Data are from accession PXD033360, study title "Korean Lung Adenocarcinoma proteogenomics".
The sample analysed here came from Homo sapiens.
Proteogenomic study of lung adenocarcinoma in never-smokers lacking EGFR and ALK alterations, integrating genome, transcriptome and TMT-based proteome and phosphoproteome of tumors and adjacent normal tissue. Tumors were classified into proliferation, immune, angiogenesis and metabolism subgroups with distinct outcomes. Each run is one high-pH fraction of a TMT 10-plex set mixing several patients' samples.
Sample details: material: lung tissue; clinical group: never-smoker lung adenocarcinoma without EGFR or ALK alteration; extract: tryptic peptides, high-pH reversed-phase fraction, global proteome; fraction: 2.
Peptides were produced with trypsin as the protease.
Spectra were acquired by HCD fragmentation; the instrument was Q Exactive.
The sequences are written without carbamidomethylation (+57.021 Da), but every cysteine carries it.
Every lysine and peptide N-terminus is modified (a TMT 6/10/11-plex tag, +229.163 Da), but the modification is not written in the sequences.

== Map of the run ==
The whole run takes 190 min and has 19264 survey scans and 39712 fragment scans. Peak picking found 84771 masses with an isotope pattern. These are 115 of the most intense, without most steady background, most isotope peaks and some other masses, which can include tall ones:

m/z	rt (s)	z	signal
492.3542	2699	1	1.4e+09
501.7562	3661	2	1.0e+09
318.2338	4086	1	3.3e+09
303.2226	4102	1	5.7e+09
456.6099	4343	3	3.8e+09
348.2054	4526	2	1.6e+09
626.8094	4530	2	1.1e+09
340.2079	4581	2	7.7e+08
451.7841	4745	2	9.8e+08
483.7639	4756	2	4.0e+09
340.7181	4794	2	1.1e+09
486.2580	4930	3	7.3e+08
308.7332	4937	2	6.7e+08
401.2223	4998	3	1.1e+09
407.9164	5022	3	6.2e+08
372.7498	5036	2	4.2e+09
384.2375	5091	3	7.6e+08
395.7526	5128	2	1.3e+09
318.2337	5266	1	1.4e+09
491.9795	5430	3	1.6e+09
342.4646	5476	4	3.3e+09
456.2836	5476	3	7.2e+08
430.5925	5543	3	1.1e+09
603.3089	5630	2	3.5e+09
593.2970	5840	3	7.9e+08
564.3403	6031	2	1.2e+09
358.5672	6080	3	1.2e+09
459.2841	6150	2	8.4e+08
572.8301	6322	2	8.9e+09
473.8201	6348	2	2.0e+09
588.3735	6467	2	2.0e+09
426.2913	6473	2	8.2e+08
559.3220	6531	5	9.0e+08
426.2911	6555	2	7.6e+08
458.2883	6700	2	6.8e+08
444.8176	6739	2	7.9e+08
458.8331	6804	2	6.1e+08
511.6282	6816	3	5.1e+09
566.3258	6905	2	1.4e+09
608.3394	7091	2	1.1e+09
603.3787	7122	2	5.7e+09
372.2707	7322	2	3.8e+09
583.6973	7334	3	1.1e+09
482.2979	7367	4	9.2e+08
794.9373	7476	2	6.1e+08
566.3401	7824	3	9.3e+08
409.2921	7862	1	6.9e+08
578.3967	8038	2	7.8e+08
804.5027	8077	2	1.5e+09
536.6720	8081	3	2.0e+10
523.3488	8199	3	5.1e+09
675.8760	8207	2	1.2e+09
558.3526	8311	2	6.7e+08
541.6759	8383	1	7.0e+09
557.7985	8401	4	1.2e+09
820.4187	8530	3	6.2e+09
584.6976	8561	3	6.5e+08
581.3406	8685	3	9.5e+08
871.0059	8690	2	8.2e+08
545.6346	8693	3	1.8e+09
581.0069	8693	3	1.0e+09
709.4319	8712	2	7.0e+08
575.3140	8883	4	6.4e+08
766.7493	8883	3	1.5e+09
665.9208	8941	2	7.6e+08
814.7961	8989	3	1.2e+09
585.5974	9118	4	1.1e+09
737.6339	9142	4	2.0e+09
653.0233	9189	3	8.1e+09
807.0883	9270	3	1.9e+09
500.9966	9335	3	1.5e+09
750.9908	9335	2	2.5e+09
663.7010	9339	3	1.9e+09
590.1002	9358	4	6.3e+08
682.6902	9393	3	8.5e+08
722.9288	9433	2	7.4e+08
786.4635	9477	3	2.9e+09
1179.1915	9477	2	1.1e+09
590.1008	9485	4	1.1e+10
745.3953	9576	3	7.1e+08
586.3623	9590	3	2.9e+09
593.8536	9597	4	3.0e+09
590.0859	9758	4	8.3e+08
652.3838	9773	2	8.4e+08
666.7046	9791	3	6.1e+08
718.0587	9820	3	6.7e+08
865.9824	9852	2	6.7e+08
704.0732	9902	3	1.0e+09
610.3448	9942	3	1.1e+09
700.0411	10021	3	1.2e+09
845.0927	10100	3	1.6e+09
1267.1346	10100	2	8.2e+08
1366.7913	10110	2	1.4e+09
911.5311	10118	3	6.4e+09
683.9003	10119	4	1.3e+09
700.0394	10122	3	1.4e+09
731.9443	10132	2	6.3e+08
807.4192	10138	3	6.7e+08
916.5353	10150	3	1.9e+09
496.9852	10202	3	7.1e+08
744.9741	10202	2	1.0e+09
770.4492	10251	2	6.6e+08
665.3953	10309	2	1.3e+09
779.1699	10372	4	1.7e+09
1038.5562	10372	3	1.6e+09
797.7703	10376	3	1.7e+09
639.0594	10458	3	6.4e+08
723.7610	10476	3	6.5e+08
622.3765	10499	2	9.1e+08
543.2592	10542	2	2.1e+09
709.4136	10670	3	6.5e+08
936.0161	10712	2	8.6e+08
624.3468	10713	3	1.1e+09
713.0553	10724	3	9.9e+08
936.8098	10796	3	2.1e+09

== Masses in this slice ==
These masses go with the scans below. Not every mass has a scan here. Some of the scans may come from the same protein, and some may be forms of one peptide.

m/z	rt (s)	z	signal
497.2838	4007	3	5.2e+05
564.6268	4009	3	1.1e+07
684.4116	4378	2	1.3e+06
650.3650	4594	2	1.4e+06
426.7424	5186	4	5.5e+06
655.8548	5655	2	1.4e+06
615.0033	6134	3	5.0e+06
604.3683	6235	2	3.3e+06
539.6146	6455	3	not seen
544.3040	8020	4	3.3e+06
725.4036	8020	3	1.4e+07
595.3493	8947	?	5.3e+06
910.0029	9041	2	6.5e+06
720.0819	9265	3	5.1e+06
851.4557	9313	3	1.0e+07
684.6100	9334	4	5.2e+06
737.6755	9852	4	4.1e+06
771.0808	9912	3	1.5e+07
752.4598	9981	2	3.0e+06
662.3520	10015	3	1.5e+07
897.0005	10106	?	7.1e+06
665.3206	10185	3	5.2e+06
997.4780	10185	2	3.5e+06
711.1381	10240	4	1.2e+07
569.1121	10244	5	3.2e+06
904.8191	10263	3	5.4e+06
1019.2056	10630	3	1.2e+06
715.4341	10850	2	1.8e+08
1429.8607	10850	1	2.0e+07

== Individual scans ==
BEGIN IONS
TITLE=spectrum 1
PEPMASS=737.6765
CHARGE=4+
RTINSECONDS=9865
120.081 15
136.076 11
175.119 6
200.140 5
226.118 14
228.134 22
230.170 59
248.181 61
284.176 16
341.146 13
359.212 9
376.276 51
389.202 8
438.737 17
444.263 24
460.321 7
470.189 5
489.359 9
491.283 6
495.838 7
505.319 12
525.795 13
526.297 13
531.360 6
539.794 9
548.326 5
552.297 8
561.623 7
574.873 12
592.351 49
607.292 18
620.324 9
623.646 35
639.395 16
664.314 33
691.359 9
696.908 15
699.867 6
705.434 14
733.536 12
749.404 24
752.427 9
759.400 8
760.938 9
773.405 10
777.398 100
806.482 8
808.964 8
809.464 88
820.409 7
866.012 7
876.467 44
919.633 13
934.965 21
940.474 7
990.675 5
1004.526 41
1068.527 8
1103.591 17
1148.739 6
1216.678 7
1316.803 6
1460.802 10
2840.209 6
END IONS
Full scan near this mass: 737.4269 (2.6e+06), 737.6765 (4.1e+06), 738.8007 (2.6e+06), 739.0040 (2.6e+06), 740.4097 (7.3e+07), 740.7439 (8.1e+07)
Candidates: {"DFDGLVQVIIPQDESAASVKK selected as M+1": "firm"}
Explained peaks:
376.276 → y1
733.536 → y2
919.633 → y4
460.321 → y4^2
990.675 → y5
495.838 → y5^2
531.360 → y6^2
1148.739 → y7
574.873 → y7^2
639.395 → y8^2
696.908 → y9^2
760.938 → y10^2
809.464 → y11^2
866.012 → y12^2
607.292 → b3
664.314 → b4
777.398 → b5
876.467 → b6
1004.526 → b7
1103.591 → b8
1216.678 → b9
752.427 → y10-17^2
749.404 → a5
200.140 → internal-VQ-28
226.118 → internal-PQ
228.134 → internal-VQ
341.146 → internal-PQD
470.189 → internal-PQDE
120.081 → Imm-F
230.170 → tag ion

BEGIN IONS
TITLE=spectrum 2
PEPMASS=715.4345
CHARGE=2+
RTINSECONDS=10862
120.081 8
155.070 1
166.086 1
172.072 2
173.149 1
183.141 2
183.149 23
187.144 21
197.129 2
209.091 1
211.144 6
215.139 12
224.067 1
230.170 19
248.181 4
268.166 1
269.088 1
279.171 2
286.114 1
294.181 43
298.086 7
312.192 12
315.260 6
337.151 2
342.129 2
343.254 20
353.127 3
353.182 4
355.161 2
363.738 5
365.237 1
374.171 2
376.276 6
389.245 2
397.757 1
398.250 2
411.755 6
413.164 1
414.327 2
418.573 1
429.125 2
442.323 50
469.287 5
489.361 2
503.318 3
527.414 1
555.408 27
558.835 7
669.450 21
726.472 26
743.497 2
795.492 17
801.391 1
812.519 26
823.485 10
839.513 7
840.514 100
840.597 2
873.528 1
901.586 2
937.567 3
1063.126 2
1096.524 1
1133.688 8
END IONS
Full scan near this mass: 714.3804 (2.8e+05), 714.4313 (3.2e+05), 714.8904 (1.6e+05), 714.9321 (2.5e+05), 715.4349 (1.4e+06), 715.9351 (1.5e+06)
Candidates: {"LVINGNPITIF": "firm"}
Explained peaks:
166.086 → y1
279.171 → y2
343.254 → b1
442.323 → b2
555.408 → b3
669.450 → b4
726.472 → b5
840.514 → b6
937.567 → b7
823.485 → b6-17
1133.688 → b9-18
315.260 → a1
414.327 → a2
527.414 → a3
812.519 → a6
172.072 → internal-NG
183.149 → internal-PI-28
187.144 → internal-IT-28
197.129 → internal-IT-18
211.144 → internal-PI
215.139 → internal-IT
286.114 → internal-NGN
294.181 → internal-PIT-18
312.192 → internal-PIT
120.081 → Imm-F
230.170 → tag ion

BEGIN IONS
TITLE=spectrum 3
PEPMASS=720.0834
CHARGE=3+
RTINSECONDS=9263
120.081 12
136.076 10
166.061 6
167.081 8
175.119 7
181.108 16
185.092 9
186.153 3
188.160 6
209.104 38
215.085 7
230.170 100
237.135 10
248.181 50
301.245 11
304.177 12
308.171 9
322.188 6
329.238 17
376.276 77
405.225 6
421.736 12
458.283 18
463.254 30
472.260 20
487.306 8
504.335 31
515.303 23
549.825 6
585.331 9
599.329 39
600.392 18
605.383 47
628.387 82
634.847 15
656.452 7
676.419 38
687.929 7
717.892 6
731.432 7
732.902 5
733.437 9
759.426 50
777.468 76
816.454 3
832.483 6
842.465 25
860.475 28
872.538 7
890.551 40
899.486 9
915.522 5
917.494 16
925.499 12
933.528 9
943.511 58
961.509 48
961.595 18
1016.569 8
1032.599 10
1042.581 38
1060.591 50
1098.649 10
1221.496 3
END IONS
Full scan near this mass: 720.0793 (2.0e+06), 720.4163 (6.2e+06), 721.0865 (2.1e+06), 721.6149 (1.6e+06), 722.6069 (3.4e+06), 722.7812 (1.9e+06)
Candidates: {"VEGLMTTVHAITATQK": "firm"}
Explained peaks:
376.276 → y1
504.335 → y2
605.383 → y3
676.419 → y4
777.468 → y5
890.551 → y6
961.595 → y7
1098.649 → y8
549.825 → y8^2
329.238 → b1
458.283 → b2
515.303 → b3
628.387 → b4
759.426 → b5
860.475 → b6
1060.591 → b8
599.329 → b9^2
634.847 → b10^2
872.538 → y6-18
842.465 → b6-18
943.511 → b7-18
1042.581 → b8-18
732.902 → b12-18^2
301.245 → a1
487.306 → a3
600.392 → a4
731.432 → a5
832.483 → a6
1032.599 → a8
181.108 → internal-HA-28
209.104 → internal-HA
237.135 → internal-VH
308.171 → internal-VHA
322.188 → internal-HAI
230.170 → tag ion

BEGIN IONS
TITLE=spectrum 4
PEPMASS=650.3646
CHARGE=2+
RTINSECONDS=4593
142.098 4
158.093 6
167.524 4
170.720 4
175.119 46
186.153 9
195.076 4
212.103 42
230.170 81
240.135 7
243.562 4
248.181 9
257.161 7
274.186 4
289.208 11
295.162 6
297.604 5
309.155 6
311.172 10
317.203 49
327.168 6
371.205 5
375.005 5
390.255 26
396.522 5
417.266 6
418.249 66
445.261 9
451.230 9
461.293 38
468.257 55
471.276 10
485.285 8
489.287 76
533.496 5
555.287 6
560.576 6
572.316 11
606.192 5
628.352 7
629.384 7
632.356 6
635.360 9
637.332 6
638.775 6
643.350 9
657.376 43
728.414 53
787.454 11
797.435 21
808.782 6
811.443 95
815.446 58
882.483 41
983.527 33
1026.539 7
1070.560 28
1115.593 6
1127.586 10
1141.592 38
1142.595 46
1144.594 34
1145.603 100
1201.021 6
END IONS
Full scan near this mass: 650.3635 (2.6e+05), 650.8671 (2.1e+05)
Candidates: {"STAPAASPNVR": "firm"}
Explained peaks:
175.119 → y1
274.186 → y2
485.285 → y4
572.316 → y5
643.350 → y6
811.443 → y8
882.483 → y9
983.527 → y10
317.203 → b1
418.249 → b2
489.287 → b3
657.376 → b5
728.414 → b6
815.446 → b7
1026.539 → b9
158.093 → y1-17
257.161 → y2-17
371.205 → y3-17
468.257 → y4-17
555.287 → y5-17
471.276 → b3-18
797.435 → b7-18
289.208 → a1
390.255 → a2
461.293 → a3
629.384 → a5
787.454 → a7
212.103 → internal-PN
240.135 → internal-APA
311.172 → internal-PNV
327.168 → internal-PAAS
230.170 → tag ion

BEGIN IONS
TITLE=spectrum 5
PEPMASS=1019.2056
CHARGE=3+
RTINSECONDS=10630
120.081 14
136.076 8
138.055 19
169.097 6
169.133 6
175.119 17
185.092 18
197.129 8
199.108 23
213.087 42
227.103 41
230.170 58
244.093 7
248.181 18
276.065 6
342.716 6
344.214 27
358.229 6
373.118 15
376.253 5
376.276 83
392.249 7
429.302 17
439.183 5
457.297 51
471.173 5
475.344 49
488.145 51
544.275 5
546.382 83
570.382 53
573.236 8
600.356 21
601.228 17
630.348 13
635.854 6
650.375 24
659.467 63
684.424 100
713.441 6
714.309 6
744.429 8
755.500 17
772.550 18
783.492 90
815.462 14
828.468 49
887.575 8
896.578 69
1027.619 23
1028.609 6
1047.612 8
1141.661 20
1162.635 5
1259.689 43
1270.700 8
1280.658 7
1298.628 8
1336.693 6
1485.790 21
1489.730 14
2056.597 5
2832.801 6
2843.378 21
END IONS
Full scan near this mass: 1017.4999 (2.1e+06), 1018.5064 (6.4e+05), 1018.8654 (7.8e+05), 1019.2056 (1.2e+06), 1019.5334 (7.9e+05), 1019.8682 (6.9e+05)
Candidates: {"NLINVLMNESPDPEPDCDILAVK selected as M+1": "firm"}
Explained peaks:
376.276 → y1
475.344 → y2
546.382 → y3
659.467 → y4
772.550 → y5
887.575 → y6
1047.612 → y7
1162.635 → y8
1259.689 → y9
630.348 → y9^2
1485.790 → y11
344.214 → b1
457.297 → b2
570.382 → b3
684.424 → b4
783.492 → b5
896.578 → b6
1027.619 → b7
1141.661 → b8
1270.700 → b9
429.302 → a2
755.500 → a5
185.092 → internal-SP
199.108 → internal-PE-28
213.087 → internal-PD
227.103 → internal-PE
244.093 → internal-NE
276.065 → internal-DC
373.118 → internal-PDC
439.183 → internal-PDPE
488.145 → internal-PDCD
601.228 → internal-PDCDI
714.309 → internal-PDCDIL
230.170 → tag ion

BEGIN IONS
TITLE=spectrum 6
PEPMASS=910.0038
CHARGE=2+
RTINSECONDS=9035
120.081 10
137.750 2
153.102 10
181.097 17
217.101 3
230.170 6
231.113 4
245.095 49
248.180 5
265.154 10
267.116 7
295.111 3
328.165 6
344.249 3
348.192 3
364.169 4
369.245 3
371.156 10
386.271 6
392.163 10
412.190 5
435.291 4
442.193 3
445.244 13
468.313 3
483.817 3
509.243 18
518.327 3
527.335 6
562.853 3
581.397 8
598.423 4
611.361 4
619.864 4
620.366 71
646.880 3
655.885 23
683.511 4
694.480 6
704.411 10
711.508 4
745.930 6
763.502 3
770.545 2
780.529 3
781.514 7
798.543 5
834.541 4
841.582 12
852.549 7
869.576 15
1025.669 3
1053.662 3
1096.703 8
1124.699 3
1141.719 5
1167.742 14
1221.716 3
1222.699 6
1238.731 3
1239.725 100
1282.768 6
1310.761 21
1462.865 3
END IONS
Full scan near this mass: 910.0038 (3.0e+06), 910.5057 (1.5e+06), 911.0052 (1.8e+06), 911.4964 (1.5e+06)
Candidates: {"RVIISAPSADAPM[Oxidation]FV": "firm"}
Explained peaks:
265.154 → y2
412.190 → y3
509.243 → y4
386.271 → b1
598.423 → b3
711.508 → b4
798.543 → b5
869.576 → b6
483.817 → b7^2
1053.662 → b8
527.335 → b8^2
1124.699 → b9
562.853 → b9^2
1239.725 → b10
620.366 → b10^2
1310.761 → b11
655.885 → b11^2
704.411 → b12^2
348.192 → y3-64
445.244 → y4-64
468.313 → b2-17
581.397 → b3-17
694.480 → b4-17
780.529 → b5-18
781.514 → b5-17
852.549 → b6-17
518.327 → b8-18^2
1221.716 → b10-18
1222.699 → b10-17
611.361 → b10-18^2
646.880 → b11-18^2
683.511 → a4
770.545 → a5
841.582 → a6
1025.669 → a8
1096.703 → a9
1282.768 → a11
217.101 → internal-PM[Oxidation]-28
245.095 → internal-PM[Oxidation]
267.116 → internal-M[Oxidation]F-28
295.111 → internal-M[Oxidation]F
371.156 → internal-PSAD
392.163 → internal-PM[Oxidation]F
442.193 → internal-PSADA
120.081 → Imm-F
230.170 → tag ion

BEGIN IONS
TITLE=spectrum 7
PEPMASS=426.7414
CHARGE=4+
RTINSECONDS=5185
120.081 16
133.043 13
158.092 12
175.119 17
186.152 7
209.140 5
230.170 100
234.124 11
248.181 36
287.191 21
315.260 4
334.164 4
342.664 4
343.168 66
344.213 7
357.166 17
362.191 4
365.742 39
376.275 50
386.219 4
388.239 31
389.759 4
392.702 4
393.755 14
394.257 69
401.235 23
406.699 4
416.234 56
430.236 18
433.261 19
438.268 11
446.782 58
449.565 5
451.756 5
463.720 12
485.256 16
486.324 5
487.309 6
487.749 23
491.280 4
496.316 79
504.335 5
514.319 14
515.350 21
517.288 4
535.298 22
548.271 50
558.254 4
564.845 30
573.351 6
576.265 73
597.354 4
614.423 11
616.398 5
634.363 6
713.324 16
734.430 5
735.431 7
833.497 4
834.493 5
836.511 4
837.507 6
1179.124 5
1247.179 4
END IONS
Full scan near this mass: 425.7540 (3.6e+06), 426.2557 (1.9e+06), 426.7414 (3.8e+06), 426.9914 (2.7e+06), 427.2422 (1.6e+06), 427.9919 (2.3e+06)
Candidates: {"GECHVNFVRK": "firm"}
Explained peaks:
376.275 → y1
389.759 → y4^2
446.782 → y5^2
496.316 → y6^2
564.845 → y7^2
287.191 → b1
416.234 → b2
576.265 → b3
713.324 → b4
357.166 → b4^2
406.699 → b5^2
463.720 → b6^2
515.350 → y2-17
614.423 → y3-17
438.268 → y5-17^2
558.254 → b3-18
388.239 → a2
548.271 → a3
517.288 → internal-NFVR
120.081 → Imm-F
133.043 → Imm-C(cam)
230.170 → tag ion

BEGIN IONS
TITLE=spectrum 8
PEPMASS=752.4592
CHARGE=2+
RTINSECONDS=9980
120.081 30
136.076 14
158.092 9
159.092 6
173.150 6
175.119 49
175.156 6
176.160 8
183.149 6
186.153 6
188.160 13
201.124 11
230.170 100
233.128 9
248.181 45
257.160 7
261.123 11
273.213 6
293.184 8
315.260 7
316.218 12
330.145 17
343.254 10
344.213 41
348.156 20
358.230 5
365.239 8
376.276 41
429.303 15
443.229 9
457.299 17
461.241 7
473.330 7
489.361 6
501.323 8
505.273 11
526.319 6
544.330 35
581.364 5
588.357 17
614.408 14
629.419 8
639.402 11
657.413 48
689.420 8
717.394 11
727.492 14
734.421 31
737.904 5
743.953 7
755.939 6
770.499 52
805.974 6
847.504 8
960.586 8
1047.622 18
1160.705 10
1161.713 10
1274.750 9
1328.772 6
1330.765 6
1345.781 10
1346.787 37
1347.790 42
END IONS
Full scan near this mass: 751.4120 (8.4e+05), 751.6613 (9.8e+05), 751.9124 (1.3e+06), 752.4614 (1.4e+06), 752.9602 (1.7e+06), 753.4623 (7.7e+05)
Candidates: {"NLSLIPYSLVR": "firm"}
Explained peaks:
175.119 → y1
734.421 → y6
847.504 → y7
960.586 → y8
1047.622 → y9
1160.705 → y10
344.213 → b1
457.299 → b2
544.330 → b3
657.413 → b4
770.499 → b5
158.092 → y1-17
257.160 → y2-17
717.394 → y6-17
526.319 → b3-18
639.402 → b4-18
316.218 → a1
429.303 → a2
629.419 → a4
743.953 → parent-17^2
330.145 → internal-PYS-18
348.156 → internal-PYS
461.241 → internal-IPYS
136.076 → Imm-Y
230.170 → tag ion
1161.713 → y10+i

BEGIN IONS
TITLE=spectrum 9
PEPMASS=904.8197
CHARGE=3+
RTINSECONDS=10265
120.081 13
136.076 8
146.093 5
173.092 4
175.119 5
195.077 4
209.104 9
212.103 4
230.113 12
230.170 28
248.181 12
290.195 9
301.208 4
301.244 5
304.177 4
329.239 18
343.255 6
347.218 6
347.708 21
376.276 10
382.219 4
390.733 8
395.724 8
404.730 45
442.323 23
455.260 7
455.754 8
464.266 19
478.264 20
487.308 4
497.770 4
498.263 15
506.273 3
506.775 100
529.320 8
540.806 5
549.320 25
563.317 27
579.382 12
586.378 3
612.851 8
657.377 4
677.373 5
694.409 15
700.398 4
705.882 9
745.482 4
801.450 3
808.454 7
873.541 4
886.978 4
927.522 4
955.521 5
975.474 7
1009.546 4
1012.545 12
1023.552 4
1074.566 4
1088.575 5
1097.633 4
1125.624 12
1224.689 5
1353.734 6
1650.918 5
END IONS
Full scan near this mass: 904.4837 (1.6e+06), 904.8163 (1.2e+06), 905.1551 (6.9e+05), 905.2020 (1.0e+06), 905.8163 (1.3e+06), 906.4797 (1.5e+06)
Candidates: {"VIHDNFGIVEGLM[Oxidation]TTVHAITATQ": "good"}
Explained peaks:
329.239 → b1
442.323 → b2
579.382 → b3
290.195 → b3^2
694.409 → b4
347.708 → b4^2
808.454 → b5
404.730 → b5^2
955.521 → b6
478.264 → b6^2
1012.545 → b7
506.775 → b7^2
1125.624 → b8
563.317 → b8^2
1224.689 → b9
612.851 → b9^2
1353.734 → b10
677.373 → b10^2
705.882 → b11^2
230.113 → y2-18
395.724 → b5-18^2
497.770 → b7-18^2
498.263 → b7-17^2
301.244 → a1
927.522 → a6
1097.633 → a8
173.092 → internal-TA
209.104 → internal-HA
120.081 → Imm-F
230.170 → tag ion

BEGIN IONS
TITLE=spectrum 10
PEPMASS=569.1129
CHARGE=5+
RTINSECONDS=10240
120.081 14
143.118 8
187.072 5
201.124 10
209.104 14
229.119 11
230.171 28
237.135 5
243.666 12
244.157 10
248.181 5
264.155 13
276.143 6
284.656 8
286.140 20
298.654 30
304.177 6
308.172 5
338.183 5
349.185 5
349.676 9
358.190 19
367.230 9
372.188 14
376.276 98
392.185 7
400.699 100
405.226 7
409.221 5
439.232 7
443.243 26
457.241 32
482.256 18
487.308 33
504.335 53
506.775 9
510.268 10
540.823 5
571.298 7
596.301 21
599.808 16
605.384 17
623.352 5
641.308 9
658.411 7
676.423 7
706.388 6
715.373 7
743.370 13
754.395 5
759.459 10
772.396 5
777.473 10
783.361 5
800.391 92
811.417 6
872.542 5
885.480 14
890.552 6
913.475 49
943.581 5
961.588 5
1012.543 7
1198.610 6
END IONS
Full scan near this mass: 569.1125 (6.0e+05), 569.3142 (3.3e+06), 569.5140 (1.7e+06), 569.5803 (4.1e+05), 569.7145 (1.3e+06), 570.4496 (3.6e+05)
Relative to scan 3, this peptide measures about 683.30 Da heavier. Shared peaks include scan 3's y1, y2, y3, y4, y5, y6 and y7. Shifted by that mass: scan 3's b1 to 1012.543 (b7 here), b3 to 1198.610 (b9 here).
Candidates: {"HDNFGIVEGLMTTVHAITATQK": "firm"}
Explained peaks:
376.276 → y1
504.335 → y2
605.384 → y3
676.423 → y4
777.473 → y5
890.552 → y6
961.588 → y7
367.230 → b1
482.256 → b2
596.301 → b3
298.654 → b3^2
743.370 → b4
372.188 → b4^2
800.391 → b5
400.699 → b5^2
913.475 → b6
457.241 → b6^2
1012.543 → b7
506.775 → b7^2
571.298 → b8^2
1198.610 → b9
599.808 → b9^2
772.396 → b12^2
487.308 → y2-17
244.157 → y2-17^2
658.411 → y4-18
759.459 → y5-18
872.542 → y6-18
943.581 → y7-18
540.823 → y8-18^2
783.361 → b5-17
392.185 → b5-17^2
715.373 → a4
885.480 → a6
187.072 → internal-EG
201.124 → internal-TV
209.104 → internal-HA
229.119 → internal-VE
237.135 → internal-VH
286.140 → internal-VEG
308.172 → internal-VHA
338.183 → internal-TVH
409.221 → internal-TVHA
439.232 → internal-TTVH
120.081 → Imm-F
230.171 → tag ion

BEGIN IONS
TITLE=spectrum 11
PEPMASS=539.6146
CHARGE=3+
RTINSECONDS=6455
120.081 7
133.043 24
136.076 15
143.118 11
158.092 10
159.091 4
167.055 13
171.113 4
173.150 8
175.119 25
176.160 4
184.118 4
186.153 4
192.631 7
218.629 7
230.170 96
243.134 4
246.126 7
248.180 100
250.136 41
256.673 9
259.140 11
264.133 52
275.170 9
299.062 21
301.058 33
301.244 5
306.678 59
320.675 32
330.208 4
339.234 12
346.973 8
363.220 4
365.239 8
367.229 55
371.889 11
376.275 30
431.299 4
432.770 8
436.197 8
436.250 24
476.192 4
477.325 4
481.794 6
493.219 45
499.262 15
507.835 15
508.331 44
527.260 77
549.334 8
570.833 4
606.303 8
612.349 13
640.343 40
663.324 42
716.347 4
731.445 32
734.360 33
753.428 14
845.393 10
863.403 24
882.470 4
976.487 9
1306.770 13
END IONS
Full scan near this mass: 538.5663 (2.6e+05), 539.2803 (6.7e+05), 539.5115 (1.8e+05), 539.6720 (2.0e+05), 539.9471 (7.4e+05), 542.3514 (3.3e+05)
Candidates: {"HCLLEAGIGCTR selected as M+1": "firm"}
Explained peaks:
175.119 → y1
436.197 → y3
493.219 → y4
606.303 → y5
663.324 → y6
734.360 → y7
863.403 → y8
976.487 → y9
367.229 → b1
184.118 → b1^2
527.260 → b2
264.133 → b2^2
640.343 → b3
320.675 → b3^2
753.428 → b4
882.470 → b5
158.092 → y1-17
259.140 → y2-17
476.192 → y4-17
716.347 → y7-18
845.393 → y8-18
339.234 → a1
499.262 → a2
612.349 → a3
143.118 → internal-GI-28
171.113 → internal-GI
243.134 → internal-LE
133.043 → Imm-C(cam)
230.170 → tag ion

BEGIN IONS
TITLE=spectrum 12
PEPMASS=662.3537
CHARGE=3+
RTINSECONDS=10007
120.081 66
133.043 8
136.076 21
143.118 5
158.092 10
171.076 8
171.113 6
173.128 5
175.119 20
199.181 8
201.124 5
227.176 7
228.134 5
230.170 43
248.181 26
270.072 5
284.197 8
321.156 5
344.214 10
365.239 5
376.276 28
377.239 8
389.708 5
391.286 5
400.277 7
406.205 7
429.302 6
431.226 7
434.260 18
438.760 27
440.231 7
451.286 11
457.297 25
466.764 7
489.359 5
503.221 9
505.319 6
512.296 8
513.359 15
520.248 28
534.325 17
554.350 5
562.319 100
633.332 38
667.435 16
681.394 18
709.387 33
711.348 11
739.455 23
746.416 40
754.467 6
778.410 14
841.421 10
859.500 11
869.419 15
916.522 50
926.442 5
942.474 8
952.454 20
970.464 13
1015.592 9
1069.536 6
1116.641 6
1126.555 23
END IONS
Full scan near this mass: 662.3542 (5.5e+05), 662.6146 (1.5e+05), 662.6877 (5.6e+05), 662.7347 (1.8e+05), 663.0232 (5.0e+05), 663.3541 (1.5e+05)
Candidates: {"FGQFCTVGILINSGSR": "firm"}
Explained peaks:
175.119 → y1
406.205 → y4
520.248 → y5
633.332 → y6
746.416 → y7
859.500 → y8
916.522 → y9
1015.592 → y10
1116.641 → y11
377.239 → b1
434.260 → b2
562.319 → b3
709.387 → b4
869.419 → b5
970.464 → b6
1069.536 → b7
1126.555 → b8
158.092 → y1-17
503.221 → y5-17
952.454 → b6-18
534.325 → a3
681.394 → a4
841.421 → a5
942.474 → a6
143.118 → internal-GI-28
171.113 → internal-GI
173.128 → internal-TV-28
199.181 → internal-IL-28
201.124 → internal-TV
227.176 → internal-IL
228.134 → internal-IN
284.197 → internal-GIL
120.081 → Imm-F
133.043 → Imm-C(cam)
230.170 → tag ion

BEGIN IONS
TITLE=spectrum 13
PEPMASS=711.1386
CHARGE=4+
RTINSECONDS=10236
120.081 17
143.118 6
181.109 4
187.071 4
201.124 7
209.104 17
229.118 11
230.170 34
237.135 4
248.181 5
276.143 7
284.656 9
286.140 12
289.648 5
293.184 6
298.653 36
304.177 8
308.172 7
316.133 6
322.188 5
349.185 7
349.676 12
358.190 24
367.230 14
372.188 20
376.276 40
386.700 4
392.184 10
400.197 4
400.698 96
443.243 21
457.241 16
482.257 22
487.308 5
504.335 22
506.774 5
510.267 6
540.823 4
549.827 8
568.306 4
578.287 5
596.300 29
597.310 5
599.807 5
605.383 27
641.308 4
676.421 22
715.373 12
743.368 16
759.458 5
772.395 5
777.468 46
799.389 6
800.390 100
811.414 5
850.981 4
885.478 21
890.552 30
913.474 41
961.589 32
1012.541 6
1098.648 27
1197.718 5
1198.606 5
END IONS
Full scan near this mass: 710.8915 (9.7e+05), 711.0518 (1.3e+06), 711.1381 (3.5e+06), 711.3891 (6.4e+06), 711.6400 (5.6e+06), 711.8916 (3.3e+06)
The same neutral mass as scan 10, at another charge and at about the same time. Recurring here: scan 10's b12^2, y1, y2, y3, y4, y5, y6 and y7.
Candidates: {"HDNFGIVEGLMTTVHAITATQK": "firm"}
Explained peaks:
376.276 → y1
504.335 → y2
605.383 → y3
676.421 → y4
777.468 → y5
890.552 → y6
961.589 → y7
1098.648 → y8
549.827 → y8^2
1197.718 → y9
850.981 → y14^2
367.230 → b1
482.257 → b2
596.300 → b3
298.653 → b3^2
743.368 → b4
372.188 → b4^2
800.390 → b5
400.698 → b5^2
913.474 → b6
457.241 → b6^2
1012.541 → b7
506.774 → b7^2
1198.606 → b9
599.807 → b9^2
772.395 → b12^2
487.308 → y2-17
759.458 → y5-18
540.823 → y8-18^2
578.287 → b3-18
289.648 → b3-18^2
392.184 → b5-17^2
568.306 → a3
715.373 → a4
885.478 → a6
181.109 → internal-HA-28
187.071 → internal-EG
201.124 → internal-TV
209.104 → internal-HA
229.118 → internal-VE
237.135 → internal-VH
286.140 → internal-VEG
308.172 → internal-VHA
322.188 → internal-HAI
120.081 → Imm-F
230.170 → tag ion

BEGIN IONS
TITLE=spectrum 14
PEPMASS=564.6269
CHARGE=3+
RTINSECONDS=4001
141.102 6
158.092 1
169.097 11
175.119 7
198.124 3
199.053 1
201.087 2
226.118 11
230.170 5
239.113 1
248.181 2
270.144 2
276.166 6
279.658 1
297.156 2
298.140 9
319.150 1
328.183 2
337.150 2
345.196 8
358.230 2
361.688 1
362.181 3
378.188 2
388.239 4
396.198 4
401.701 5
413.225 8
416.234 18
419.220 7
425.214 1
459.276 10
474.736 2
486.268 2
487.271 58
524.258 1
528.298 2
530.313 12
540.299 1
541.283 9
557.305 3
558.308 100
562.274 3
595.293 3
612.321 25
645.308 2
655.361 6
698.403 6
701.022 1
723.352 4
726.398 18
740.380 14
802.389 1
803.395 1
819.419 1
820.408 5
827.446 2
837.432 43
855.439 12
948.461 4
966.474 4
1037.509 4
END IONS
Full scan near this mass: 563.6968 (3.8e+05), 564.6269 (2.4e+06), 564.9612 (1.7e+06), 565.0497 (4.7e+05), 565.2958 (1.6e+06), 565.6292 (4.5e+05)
Candidates: {"DAAAPAEPQAQHTR": "firm"}
Explained peaks:
175.119 → y1
276.166 → y2
413.225 → y3
541.283 → y4
612.321 → y5
740.380 → y6
837.432 → y7
419.220 → y7^2
966.474 → y8
1037.509 → y9
345.196 → b1
416.234 → b2
487.271 → b3
558.308 → b4
655.361 → b5
726.398 → b6
855.439 → b7
158.092 → y1-17
396.198 → y3-17
524.258 → y4-17
595.293 → y5-17
723.352 → y6-17
361.688 → y6-18^2
362.181 → y6-17^2
819.419 → y7-18
820.408 → y7-17
948.461 → y8-18
474.736 → y8-18^2
540.299 → b4-18
388.239 → a2
459.276 → a3
530.313 → a4
698.403 → a6
827.446 → a7
141.102 → internal-AP-28
169.097 → internal-AP
198.124 → internal-PQ-28
201.087 → internal-AE
226.118 → internal-PQ
239.113 → internal-HT
297.156 → internal-PQA
298.140 → internal-PAE
425.214 → internal-PQAQ
562.274 → internal-PQAQH
230.170 → tag ion

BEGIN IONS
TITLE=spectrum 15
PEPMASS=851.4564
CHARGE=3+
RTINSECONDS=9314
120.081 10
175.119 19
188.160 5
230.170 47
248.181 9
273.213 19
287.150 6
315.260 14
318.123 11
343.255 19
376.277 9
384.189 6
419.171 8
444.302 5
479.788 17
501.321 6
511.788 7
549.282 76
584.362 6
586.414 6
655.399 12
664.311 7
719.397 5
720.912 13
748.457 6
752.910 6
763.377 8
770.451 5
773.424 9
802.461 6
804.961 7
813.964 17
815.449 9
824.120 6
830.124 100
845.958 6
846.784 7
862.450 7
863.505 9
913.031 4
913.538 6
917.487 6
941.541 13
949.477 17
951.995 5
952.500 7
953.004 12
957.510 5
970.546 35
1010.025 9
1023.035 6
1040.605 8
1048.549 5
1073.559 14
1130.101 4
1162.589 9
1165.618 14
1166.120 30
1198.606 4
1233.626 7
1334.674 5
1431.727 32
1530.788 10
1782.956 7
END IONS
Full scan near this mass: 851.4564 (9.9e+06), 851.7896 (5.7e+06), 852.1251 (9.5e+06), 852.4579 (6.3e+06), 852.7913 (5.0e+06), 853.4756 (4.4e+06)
Candidates: {"LTGM[Oxidation]AFRVPTANVSVVDLTCR": "firm"}
Explained peaks:
175.119 → y1
549.282 → y4
664.311 → y5
763.377 → y6
862.450 → y7
949.477 → y8
1048.549 → y9
1162.589 → y10
1233.626 → y11
1334.674 → y12
1431.727 → y13
1530.788 → y14
917.487 → y16^2
953.004 → y17^2
343.255 → b1
444.302 → b2
501.321 → b3
719.397 → b5
511.788 → b7^2
752.910 → b12^2
845.958 → b14^2
318.123 → y2-17
419.171 → y3-17
584.362 → b4-64
655.399 → b5-64
802.461 → b6-64
315.260 → a1
830.124 → parent-64^3
384.189 → internal-PTAN
120.081 → Imm-F
230.170 → tag ion

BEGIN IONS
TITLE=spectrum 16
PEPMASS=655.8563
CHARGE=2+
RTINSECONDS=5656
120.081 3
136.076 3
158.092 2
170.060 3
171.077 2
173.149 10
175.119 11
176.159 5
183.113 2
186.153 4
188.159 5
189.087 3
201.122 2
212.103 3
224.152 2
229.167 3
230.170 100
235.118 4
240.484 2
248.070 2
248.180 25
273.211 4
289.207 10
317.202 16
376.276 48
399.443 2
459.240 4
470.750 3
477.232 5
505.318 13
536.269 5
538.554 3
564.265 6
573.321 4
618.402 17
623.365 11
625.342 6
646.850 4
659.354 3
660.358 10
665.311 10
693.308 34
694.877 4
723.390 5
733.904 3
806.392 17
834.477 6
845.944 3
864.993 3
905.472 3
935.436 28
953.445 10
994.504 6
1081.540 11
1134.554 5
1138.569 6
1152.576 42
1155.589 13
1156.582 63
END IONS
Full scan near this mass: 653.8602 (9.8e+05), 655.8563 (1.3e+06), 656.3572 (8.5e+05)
Candidates: {"SCSELEK": "firm"}
Explained peaks:
376.276 → y1
505.318 → y2
618.402 → y3
834.477 → y5
994.504 → y6
317.202 → b1
477.232 → b2
564.265 → b3
693.308 → b4
806.392 → b5
935.436 → b6
289.207 → a1
536.269 → a3
665.311 → a4
646.850 → parent-18^2
230.170 → tag ion

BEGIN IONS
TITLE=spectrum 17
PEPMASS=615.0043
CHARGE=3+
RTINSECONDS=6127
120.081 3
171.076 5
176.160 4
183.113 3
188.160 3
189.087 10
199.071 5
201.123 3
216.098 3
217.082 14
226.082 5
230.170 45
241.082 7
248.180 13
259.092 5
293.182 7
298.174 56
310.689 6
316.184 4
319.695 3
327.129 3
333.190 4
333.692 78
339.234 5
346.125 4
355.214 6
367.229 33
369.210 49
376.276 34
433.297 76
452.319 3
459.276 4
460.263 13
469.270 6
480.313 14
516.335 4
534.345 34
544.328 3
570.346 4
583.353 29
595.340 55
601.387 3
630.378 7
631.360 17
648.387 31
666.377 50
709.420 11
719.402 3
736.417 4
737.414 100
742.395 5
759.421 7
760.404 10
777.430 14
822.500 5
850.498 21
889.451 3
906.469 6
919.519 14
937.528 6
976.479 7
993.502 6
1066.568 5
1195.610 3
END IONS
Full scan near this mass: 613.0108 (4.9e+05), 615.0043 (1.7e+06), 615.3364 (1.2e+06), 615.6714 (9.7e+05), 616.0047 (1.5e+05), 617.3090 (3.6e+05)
Candidates: {"HIDAALSEENTGK": "firm"}
Explained peaks:
376.276 → y1
433.297 → y2
534.345 → y3
648.387 → y4
777.430 → y5
906.469 → y6
993.502 → y7
367.229 → b1
480.313 → b2
595.340 → b3
298.174 → b3^2
666.377 → b4
333.692 → b4^2
737.414 → b5
369.210 → b5^2
850.498 → b6
937.528 → b7
469.270 → b7^2
1066.568 → b8
1195.610 → b9
516.335 → y3-18
630.378 → y4-18
631.360 → y4-17
316.184 → y4-17^2
759.421 → y5-18
760.404 → y5-17
889.451 → y6-17
976.479 → y7-17
719.402 → b5-18
919.519 → b7-18
460.263 → b7-18^2
339.234 → a1
452.319 → a2
709.420 → a5
822.500 → a6
183.113 → internal-LS-18
189.087 → internal-SE-28
199.071 → internal-SE-18
201.123 → internal-LS
216.098 → internal-NT
217.082 → internal-SE
241.082 → internal-EE-18
259.092 → internal-EE
346.125 → internal-SEE
230.170 → tag ion

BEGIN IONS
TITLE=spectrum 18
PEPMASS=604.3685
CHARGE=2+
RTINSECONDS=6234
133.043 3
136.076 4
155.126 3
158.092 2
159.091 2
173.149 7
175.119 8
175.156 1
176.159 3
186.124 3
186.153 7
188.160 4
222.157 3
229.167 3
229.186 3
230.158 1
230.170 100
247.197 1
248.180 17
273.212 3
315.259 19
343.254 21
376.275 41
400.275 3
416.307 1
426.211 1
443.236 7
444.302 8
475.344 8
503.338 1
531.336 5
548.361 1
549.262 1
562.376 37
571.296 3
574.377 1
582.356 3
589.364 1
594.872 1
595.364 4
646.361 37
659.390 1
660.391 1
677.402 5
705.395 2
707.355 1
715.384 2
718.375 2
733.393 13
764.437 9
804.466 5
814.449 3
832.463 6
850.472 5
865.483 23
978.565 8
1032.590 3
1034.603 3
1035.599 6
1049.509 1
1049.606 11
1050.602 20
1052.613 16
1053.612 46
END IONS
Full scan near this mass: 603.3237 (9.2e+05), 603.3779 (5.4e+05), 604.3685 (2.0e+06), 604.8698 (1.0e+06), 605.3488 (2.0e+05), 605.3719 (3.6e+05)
Candidates: {"LTSDSVK": "firm"}
Explained peaks:
376.275 → y1
475.344 → y2
562.376 → y3
677.402 → y4
764.437 → y5
865.483 → y6
343.254 → b1
444.302 → b2
531.336 → b3
646.361 → b4
733.393 → b5
832.463 → b6
659.390 → y4-18
715.384 → b5-18
814.449 → b6-18
315.259 → a1
416.307 → a2
503.338 → a3
705.395 → a5
804.466 → a6
595.364 → parent-18^2
230.170 → tag ion

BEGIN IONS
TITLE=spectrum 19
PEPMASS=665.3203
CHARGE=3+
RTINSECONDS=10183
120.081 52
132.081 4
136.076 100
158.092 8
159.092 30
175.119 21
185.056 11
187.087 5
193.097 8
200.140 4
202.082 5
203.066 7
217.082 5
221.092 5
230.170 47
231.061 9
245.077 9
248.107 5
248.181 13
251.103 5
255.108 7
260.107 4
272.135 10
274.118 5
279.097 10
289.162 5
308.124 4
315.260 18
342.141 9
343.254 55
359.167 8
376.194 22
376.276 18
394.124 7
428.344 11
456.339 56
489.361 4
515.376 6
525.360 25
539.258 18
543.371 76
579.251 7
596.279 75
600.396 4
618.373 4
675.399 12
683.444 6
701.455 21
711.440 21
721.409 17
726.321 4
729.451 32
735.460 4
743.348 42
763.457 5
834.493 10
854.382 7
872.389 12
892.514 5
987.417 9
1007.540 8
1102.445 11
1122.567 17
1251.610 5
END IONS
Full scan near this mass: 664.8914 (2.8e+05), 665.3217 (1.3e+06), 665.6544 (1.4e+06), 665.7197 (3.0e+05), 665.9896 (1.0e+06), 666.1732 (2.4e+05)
Candidates: {"LISWYDN[Deamidated]EFGYSNR": "firm"}
Explained peaks:
175.119 → y1
289.162 → y2
376.194 → y3
539.258 → y4
596.279 → y5
743.348 → y6
872.389 → y7
987.417 → y8
1102.445 → y9
343.254 → b1
456.339 → b2
543.371 → b3
729.451 → b4
892.514 → b5
1007.540 → b6
1122.567 → b7
1251.610 → b8
158.092 → y1-17
272.135 → y2-17
359.167 → y3-17
579.251 → y5-17
726.321 → y6-17
854.382 → y7-18
525.360 → b3-18
711.440 → b4-18
315.260 → a1
428.344 → a2
515.376 → a3
701.455 → a4
193.097 → internal-GY-28
202.082 → internal-SN
203.066 → internal-DN[Deamidated]-28
217.082 → internal-N[Deamidated]E-28
221.092 → internal-GY
231.061 → internal-DN[Deamidated]
245.077 → internal-N[Deamidated]E
251.103 → internal-YS
274.118 → internal-SW
279.097 → internal-YD
308.124 → internal-GYS
394.124 → internal-YDN[Deamidated]
120.081 → Imm-F
136.076 → Imm-Y
159.092 → Imm-W
230.170 → tag ion

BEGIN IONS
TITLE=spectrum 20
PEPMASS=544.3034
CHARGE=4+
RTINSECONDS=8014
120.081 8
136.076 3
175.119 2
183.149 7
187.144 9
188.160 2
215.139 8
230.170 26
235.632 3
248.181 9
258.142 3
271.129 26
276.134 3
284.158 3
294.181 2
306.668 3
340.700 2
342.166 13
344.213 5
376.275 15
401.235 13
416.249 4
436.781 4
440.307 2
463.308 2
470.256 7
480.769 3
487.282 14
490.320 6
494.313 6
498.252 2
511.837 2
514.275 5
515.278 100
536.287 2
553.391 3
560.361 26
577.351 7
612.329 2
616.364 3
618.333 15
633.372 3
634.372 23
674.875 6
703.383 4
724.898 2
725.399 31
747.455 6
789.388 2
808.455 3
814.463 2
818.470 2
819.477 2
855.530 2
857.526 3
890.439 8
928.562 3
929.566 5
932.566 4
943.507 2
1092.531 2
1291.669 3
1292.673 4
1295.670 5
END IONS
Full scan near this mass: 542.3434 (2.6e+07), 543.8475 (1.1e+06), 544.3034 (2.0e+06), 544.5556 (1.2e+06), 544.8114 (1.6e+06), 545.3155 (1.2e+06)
Candidates: {"NGNPITIFQERDPSK": "firm"}
Explained peaks:
376.275 → y1
463.308 → y2
560.361 → y3
416.249 → y5^2
480.769 → y6^2
618.333 → y8^2
674.875 → y9^2
725.399 → y10^2
344.213 → b1
401.235 → b2
515.278 → b3
612.329 → b4
814.463 → y5-17
943.507 → y6-17
536.287 → y7-17^2
498.252 → b3-17
808.455 → b6-18
487.282 → a3
187.144 → internal-IT-28
215.139 → internal-IT
276.134 → internal-FQ
120.081 → Imm-F
230.170 → tag ion

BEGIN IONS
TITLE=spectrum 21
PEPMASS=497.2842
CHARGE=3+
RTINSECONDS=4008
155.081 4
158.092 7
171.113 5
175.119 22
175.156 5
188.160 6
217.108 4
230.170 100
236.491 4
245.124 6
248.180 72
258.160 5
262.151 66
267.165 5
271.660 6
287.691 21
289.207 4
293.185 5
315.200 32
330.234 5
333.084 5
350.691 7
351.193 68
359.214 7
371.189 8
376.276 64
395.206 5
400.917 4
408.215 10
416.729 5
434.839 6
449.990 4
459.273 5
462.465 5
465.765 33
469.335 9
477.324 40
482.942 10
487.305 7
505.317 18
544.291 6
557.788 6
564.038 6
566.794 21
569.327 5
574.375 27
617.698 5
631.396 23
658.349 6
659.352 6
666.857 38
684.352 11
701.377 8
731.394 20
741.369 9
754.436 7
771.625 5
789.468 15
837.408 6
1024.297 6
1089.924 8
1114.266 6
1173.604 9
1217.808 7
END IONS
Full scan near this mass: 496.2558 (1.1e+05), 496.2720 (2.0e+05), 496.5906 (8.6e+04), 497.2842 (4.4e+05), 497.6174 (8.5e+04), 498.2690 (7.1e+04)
Candidates: {"ERADGTGPTK": "firm"}
Explained peaks:
376.276 → y1
477.324 → y2
574.375 → y3
287.691 → y3^2
631.396 → y4
789.468 → y6
359.214 → b1
258.160 → b2^2
701.377 → b4
351.193 → b4^2
557.788 → b9^2
569.327 → b3-17
684.352 → b4-17
741.369 → b5-17
371.189 → b5-17^2
230.170 → tag ion

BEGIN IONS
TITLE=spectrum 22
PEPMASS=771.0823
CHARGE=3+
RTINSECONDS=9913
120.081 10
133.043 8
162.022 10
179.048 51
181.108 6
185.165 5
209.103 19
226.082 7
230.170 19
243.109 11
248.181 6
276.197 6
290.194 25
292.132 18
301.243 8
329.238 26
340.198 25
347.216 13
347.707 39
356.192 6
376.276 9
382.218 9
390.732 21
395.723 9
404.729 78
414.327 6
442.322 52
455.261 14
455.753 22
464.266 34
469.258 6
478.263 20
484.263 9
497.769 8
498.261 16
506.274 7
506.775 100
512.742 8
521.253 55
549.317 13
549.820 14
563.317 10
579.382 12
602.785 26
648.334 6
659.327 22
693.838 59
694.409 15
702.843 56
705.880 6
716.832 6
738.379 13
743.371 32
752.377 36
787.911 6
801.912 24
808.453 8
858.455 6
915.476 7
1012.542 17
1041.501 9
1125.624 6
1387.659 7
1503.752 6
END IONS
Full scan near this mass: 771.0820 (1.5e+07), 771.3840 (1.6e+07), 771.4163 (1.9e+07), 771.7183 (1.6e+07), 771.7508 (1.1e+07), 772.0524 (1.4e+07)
Compared with scan 9, this peptide measures about 401.21 Da lighter. The peaks in common include that scan's b5, b5^2, b6^2, b7, b7^2, b8, b8^2 and b11^2.
Candidates: {"VIHDNFGIVEGLM[Oxidation]TTVHAI": "good"}
Explained peaks:
340.198 → y3
329.238 → b1
442.322 → b2
579.382 → b3
290.194 → b3^2
694.409 → b4
347.707 → b4^2
808.453 → b5
404.729 → b5^2
478.263 → b6^2
1012.542 → b7
506.775 → b7^2
1125.624 → b8
563.317 → b8^2
705.880 → b11^2
395.723 → b5-18^2
469.258 → b6-18^2
497.769 → b7-18^2
498.261 → b7-17^2
301.243 → a1
414.327 → a2
181.108 → internal-HA-28
209.103 → internal-HA
120.081 → Imm-F
230.170 → tag ion

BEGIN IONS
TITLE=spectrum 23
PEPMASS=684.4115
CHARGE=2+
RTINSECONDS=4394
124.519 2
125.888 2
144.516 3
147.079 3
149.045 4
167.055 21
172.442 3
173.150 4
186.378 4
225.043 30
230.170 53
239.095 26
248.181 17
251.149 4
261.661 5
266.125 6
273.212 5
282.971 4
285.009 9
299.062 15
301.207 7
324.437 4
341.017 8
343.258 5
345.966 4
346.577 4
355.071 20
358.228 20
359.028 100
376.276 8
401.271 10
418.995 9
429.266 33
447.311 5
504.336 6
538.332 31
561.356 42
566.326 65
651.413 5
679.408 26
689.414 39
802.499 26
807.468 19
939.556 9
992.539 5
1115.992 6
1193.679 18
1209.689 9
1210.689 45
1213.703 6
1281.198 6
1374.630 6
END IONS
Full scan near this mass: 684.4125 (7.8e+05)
Candidates: {"AGAHLQGGAK": "firm"}
Explained peaks:
376.276 → y1
447.311 → y2
504.336 → y3
561.356 → y4
689.414 → y5
802.499 → y6
939.556 → y7
301.207 → b1
358.228 → b2
429.266 → b3
566.326 → b4
679.408 → b5
807.468 → b6
992.539 → b9
273.212 → a1
401.271 → a3
538.332 → a4
651.413 → a5
266.125 → internal-GAH
230.170 → tag ion

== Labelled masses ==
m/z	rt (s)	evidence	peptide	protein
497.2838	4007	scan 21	ERADGTGPTK	WFS1
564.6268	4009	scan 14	DAAAPAEPQAQHTR	WFS1
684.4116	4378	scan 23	AGAHLQGGAK	GAPDH
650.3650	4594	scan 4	STAPAASPNVR	PC
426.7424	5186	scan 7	GECHVNFVRK	MANBA
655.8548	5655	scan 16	SCSELEK	DDAH2
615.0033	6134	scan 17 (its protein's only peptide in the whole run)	HIDAALSEENTGK	MMP1 (rests on one peptide)
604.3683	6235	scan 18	LTSDSVK	PC
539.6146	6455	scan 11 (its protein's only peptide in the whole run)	HCLLEAGIGCTR selected as M+1	CARD11 (rests on one peptide)
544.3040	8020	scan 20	NGNPITIFQERDPSK	GAPDH
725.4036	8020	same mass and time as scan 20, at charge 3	NGNPITIFQERDPSK	GAPDH
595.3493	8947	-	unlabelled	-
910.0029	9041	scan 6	RVIISAPSADAPM[Oxidation]FV	GAPDH
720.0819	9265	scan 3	VEGLMTTVHAITATQK	GAPDH
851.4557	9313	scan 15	LTGM[Oxidation]AFRVPTANVSVVDLTCR	GAPDH
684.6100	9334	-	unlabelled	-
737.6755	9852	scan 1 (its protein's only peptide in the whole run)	DFDGLVQVIIPQDESAASVKK selected as M+1	DARS2 (rests on one peptide)
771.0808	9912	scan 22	VIHDNFGIVEGLM[Oxidation]TTVHAI	GAPDH
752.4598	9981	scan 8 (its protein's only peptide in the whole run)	NLSLIPYSLVR	CARD11 (rests on one peptide)
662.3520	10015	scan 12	FGQFCTVGILINSGSR	PMPCA
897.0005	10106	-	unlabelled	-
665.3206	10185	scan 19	LISWYDN[Deamidated]EFGYSNR	GAPDH
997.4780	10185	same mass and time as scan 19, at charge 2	LISWYDN[Deamidated]EFGYSNR	GAPDH
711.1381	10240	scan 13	HDNFGIVEGLMTTVHAITATQK	GAPDH
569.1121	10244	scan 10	HDNFGIVEGLMTTVHAITATQK	GAPDH
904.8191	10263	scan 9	VIHDNFGIVEGLM[Oxidation]TTVHAITATQ	GAPDH
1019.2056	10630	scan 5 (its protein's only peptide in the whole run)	NLINVLMNESPDPEPDCDILAVK selected as M+1	TRAPPC11 (rests on one peptide)
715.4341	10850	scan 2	LVINGNPITIF	GAPDH
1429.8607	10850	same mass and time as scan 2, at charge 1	LVINGNPITIF	GAPDH

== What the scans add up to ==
- Scans 2, 3, 6, 9, 10, 13, 15, 19, 20, 22 and 23: 10 peptides of Glyceraldehyde-3-phosphate dehydrogenase (GAPDH, P04406). These scans cover residues 67-84, 108-132, 163-186, 228-248 and 310-323 of its 335 residues.
- Scans 4 and 18: 2 peptides of Pyruvate carboxylase, mitochondrial (PC, P11498). These scans cover residues 20-30 and 291-297 of its 1178 residues.
- Scans 8 and 11: 2 peptides of Caspase recruitment domain-containing protein 11 (CARD11, Q9BXL7). These scans cover residues 957-967 and 1051-1062 of its 1154 residues.
- Scans 14 and 21: 2 peptides of Wolframin (WFS1, O76024). These scans cover residues 56-69 and 72-81 of its 890 residues.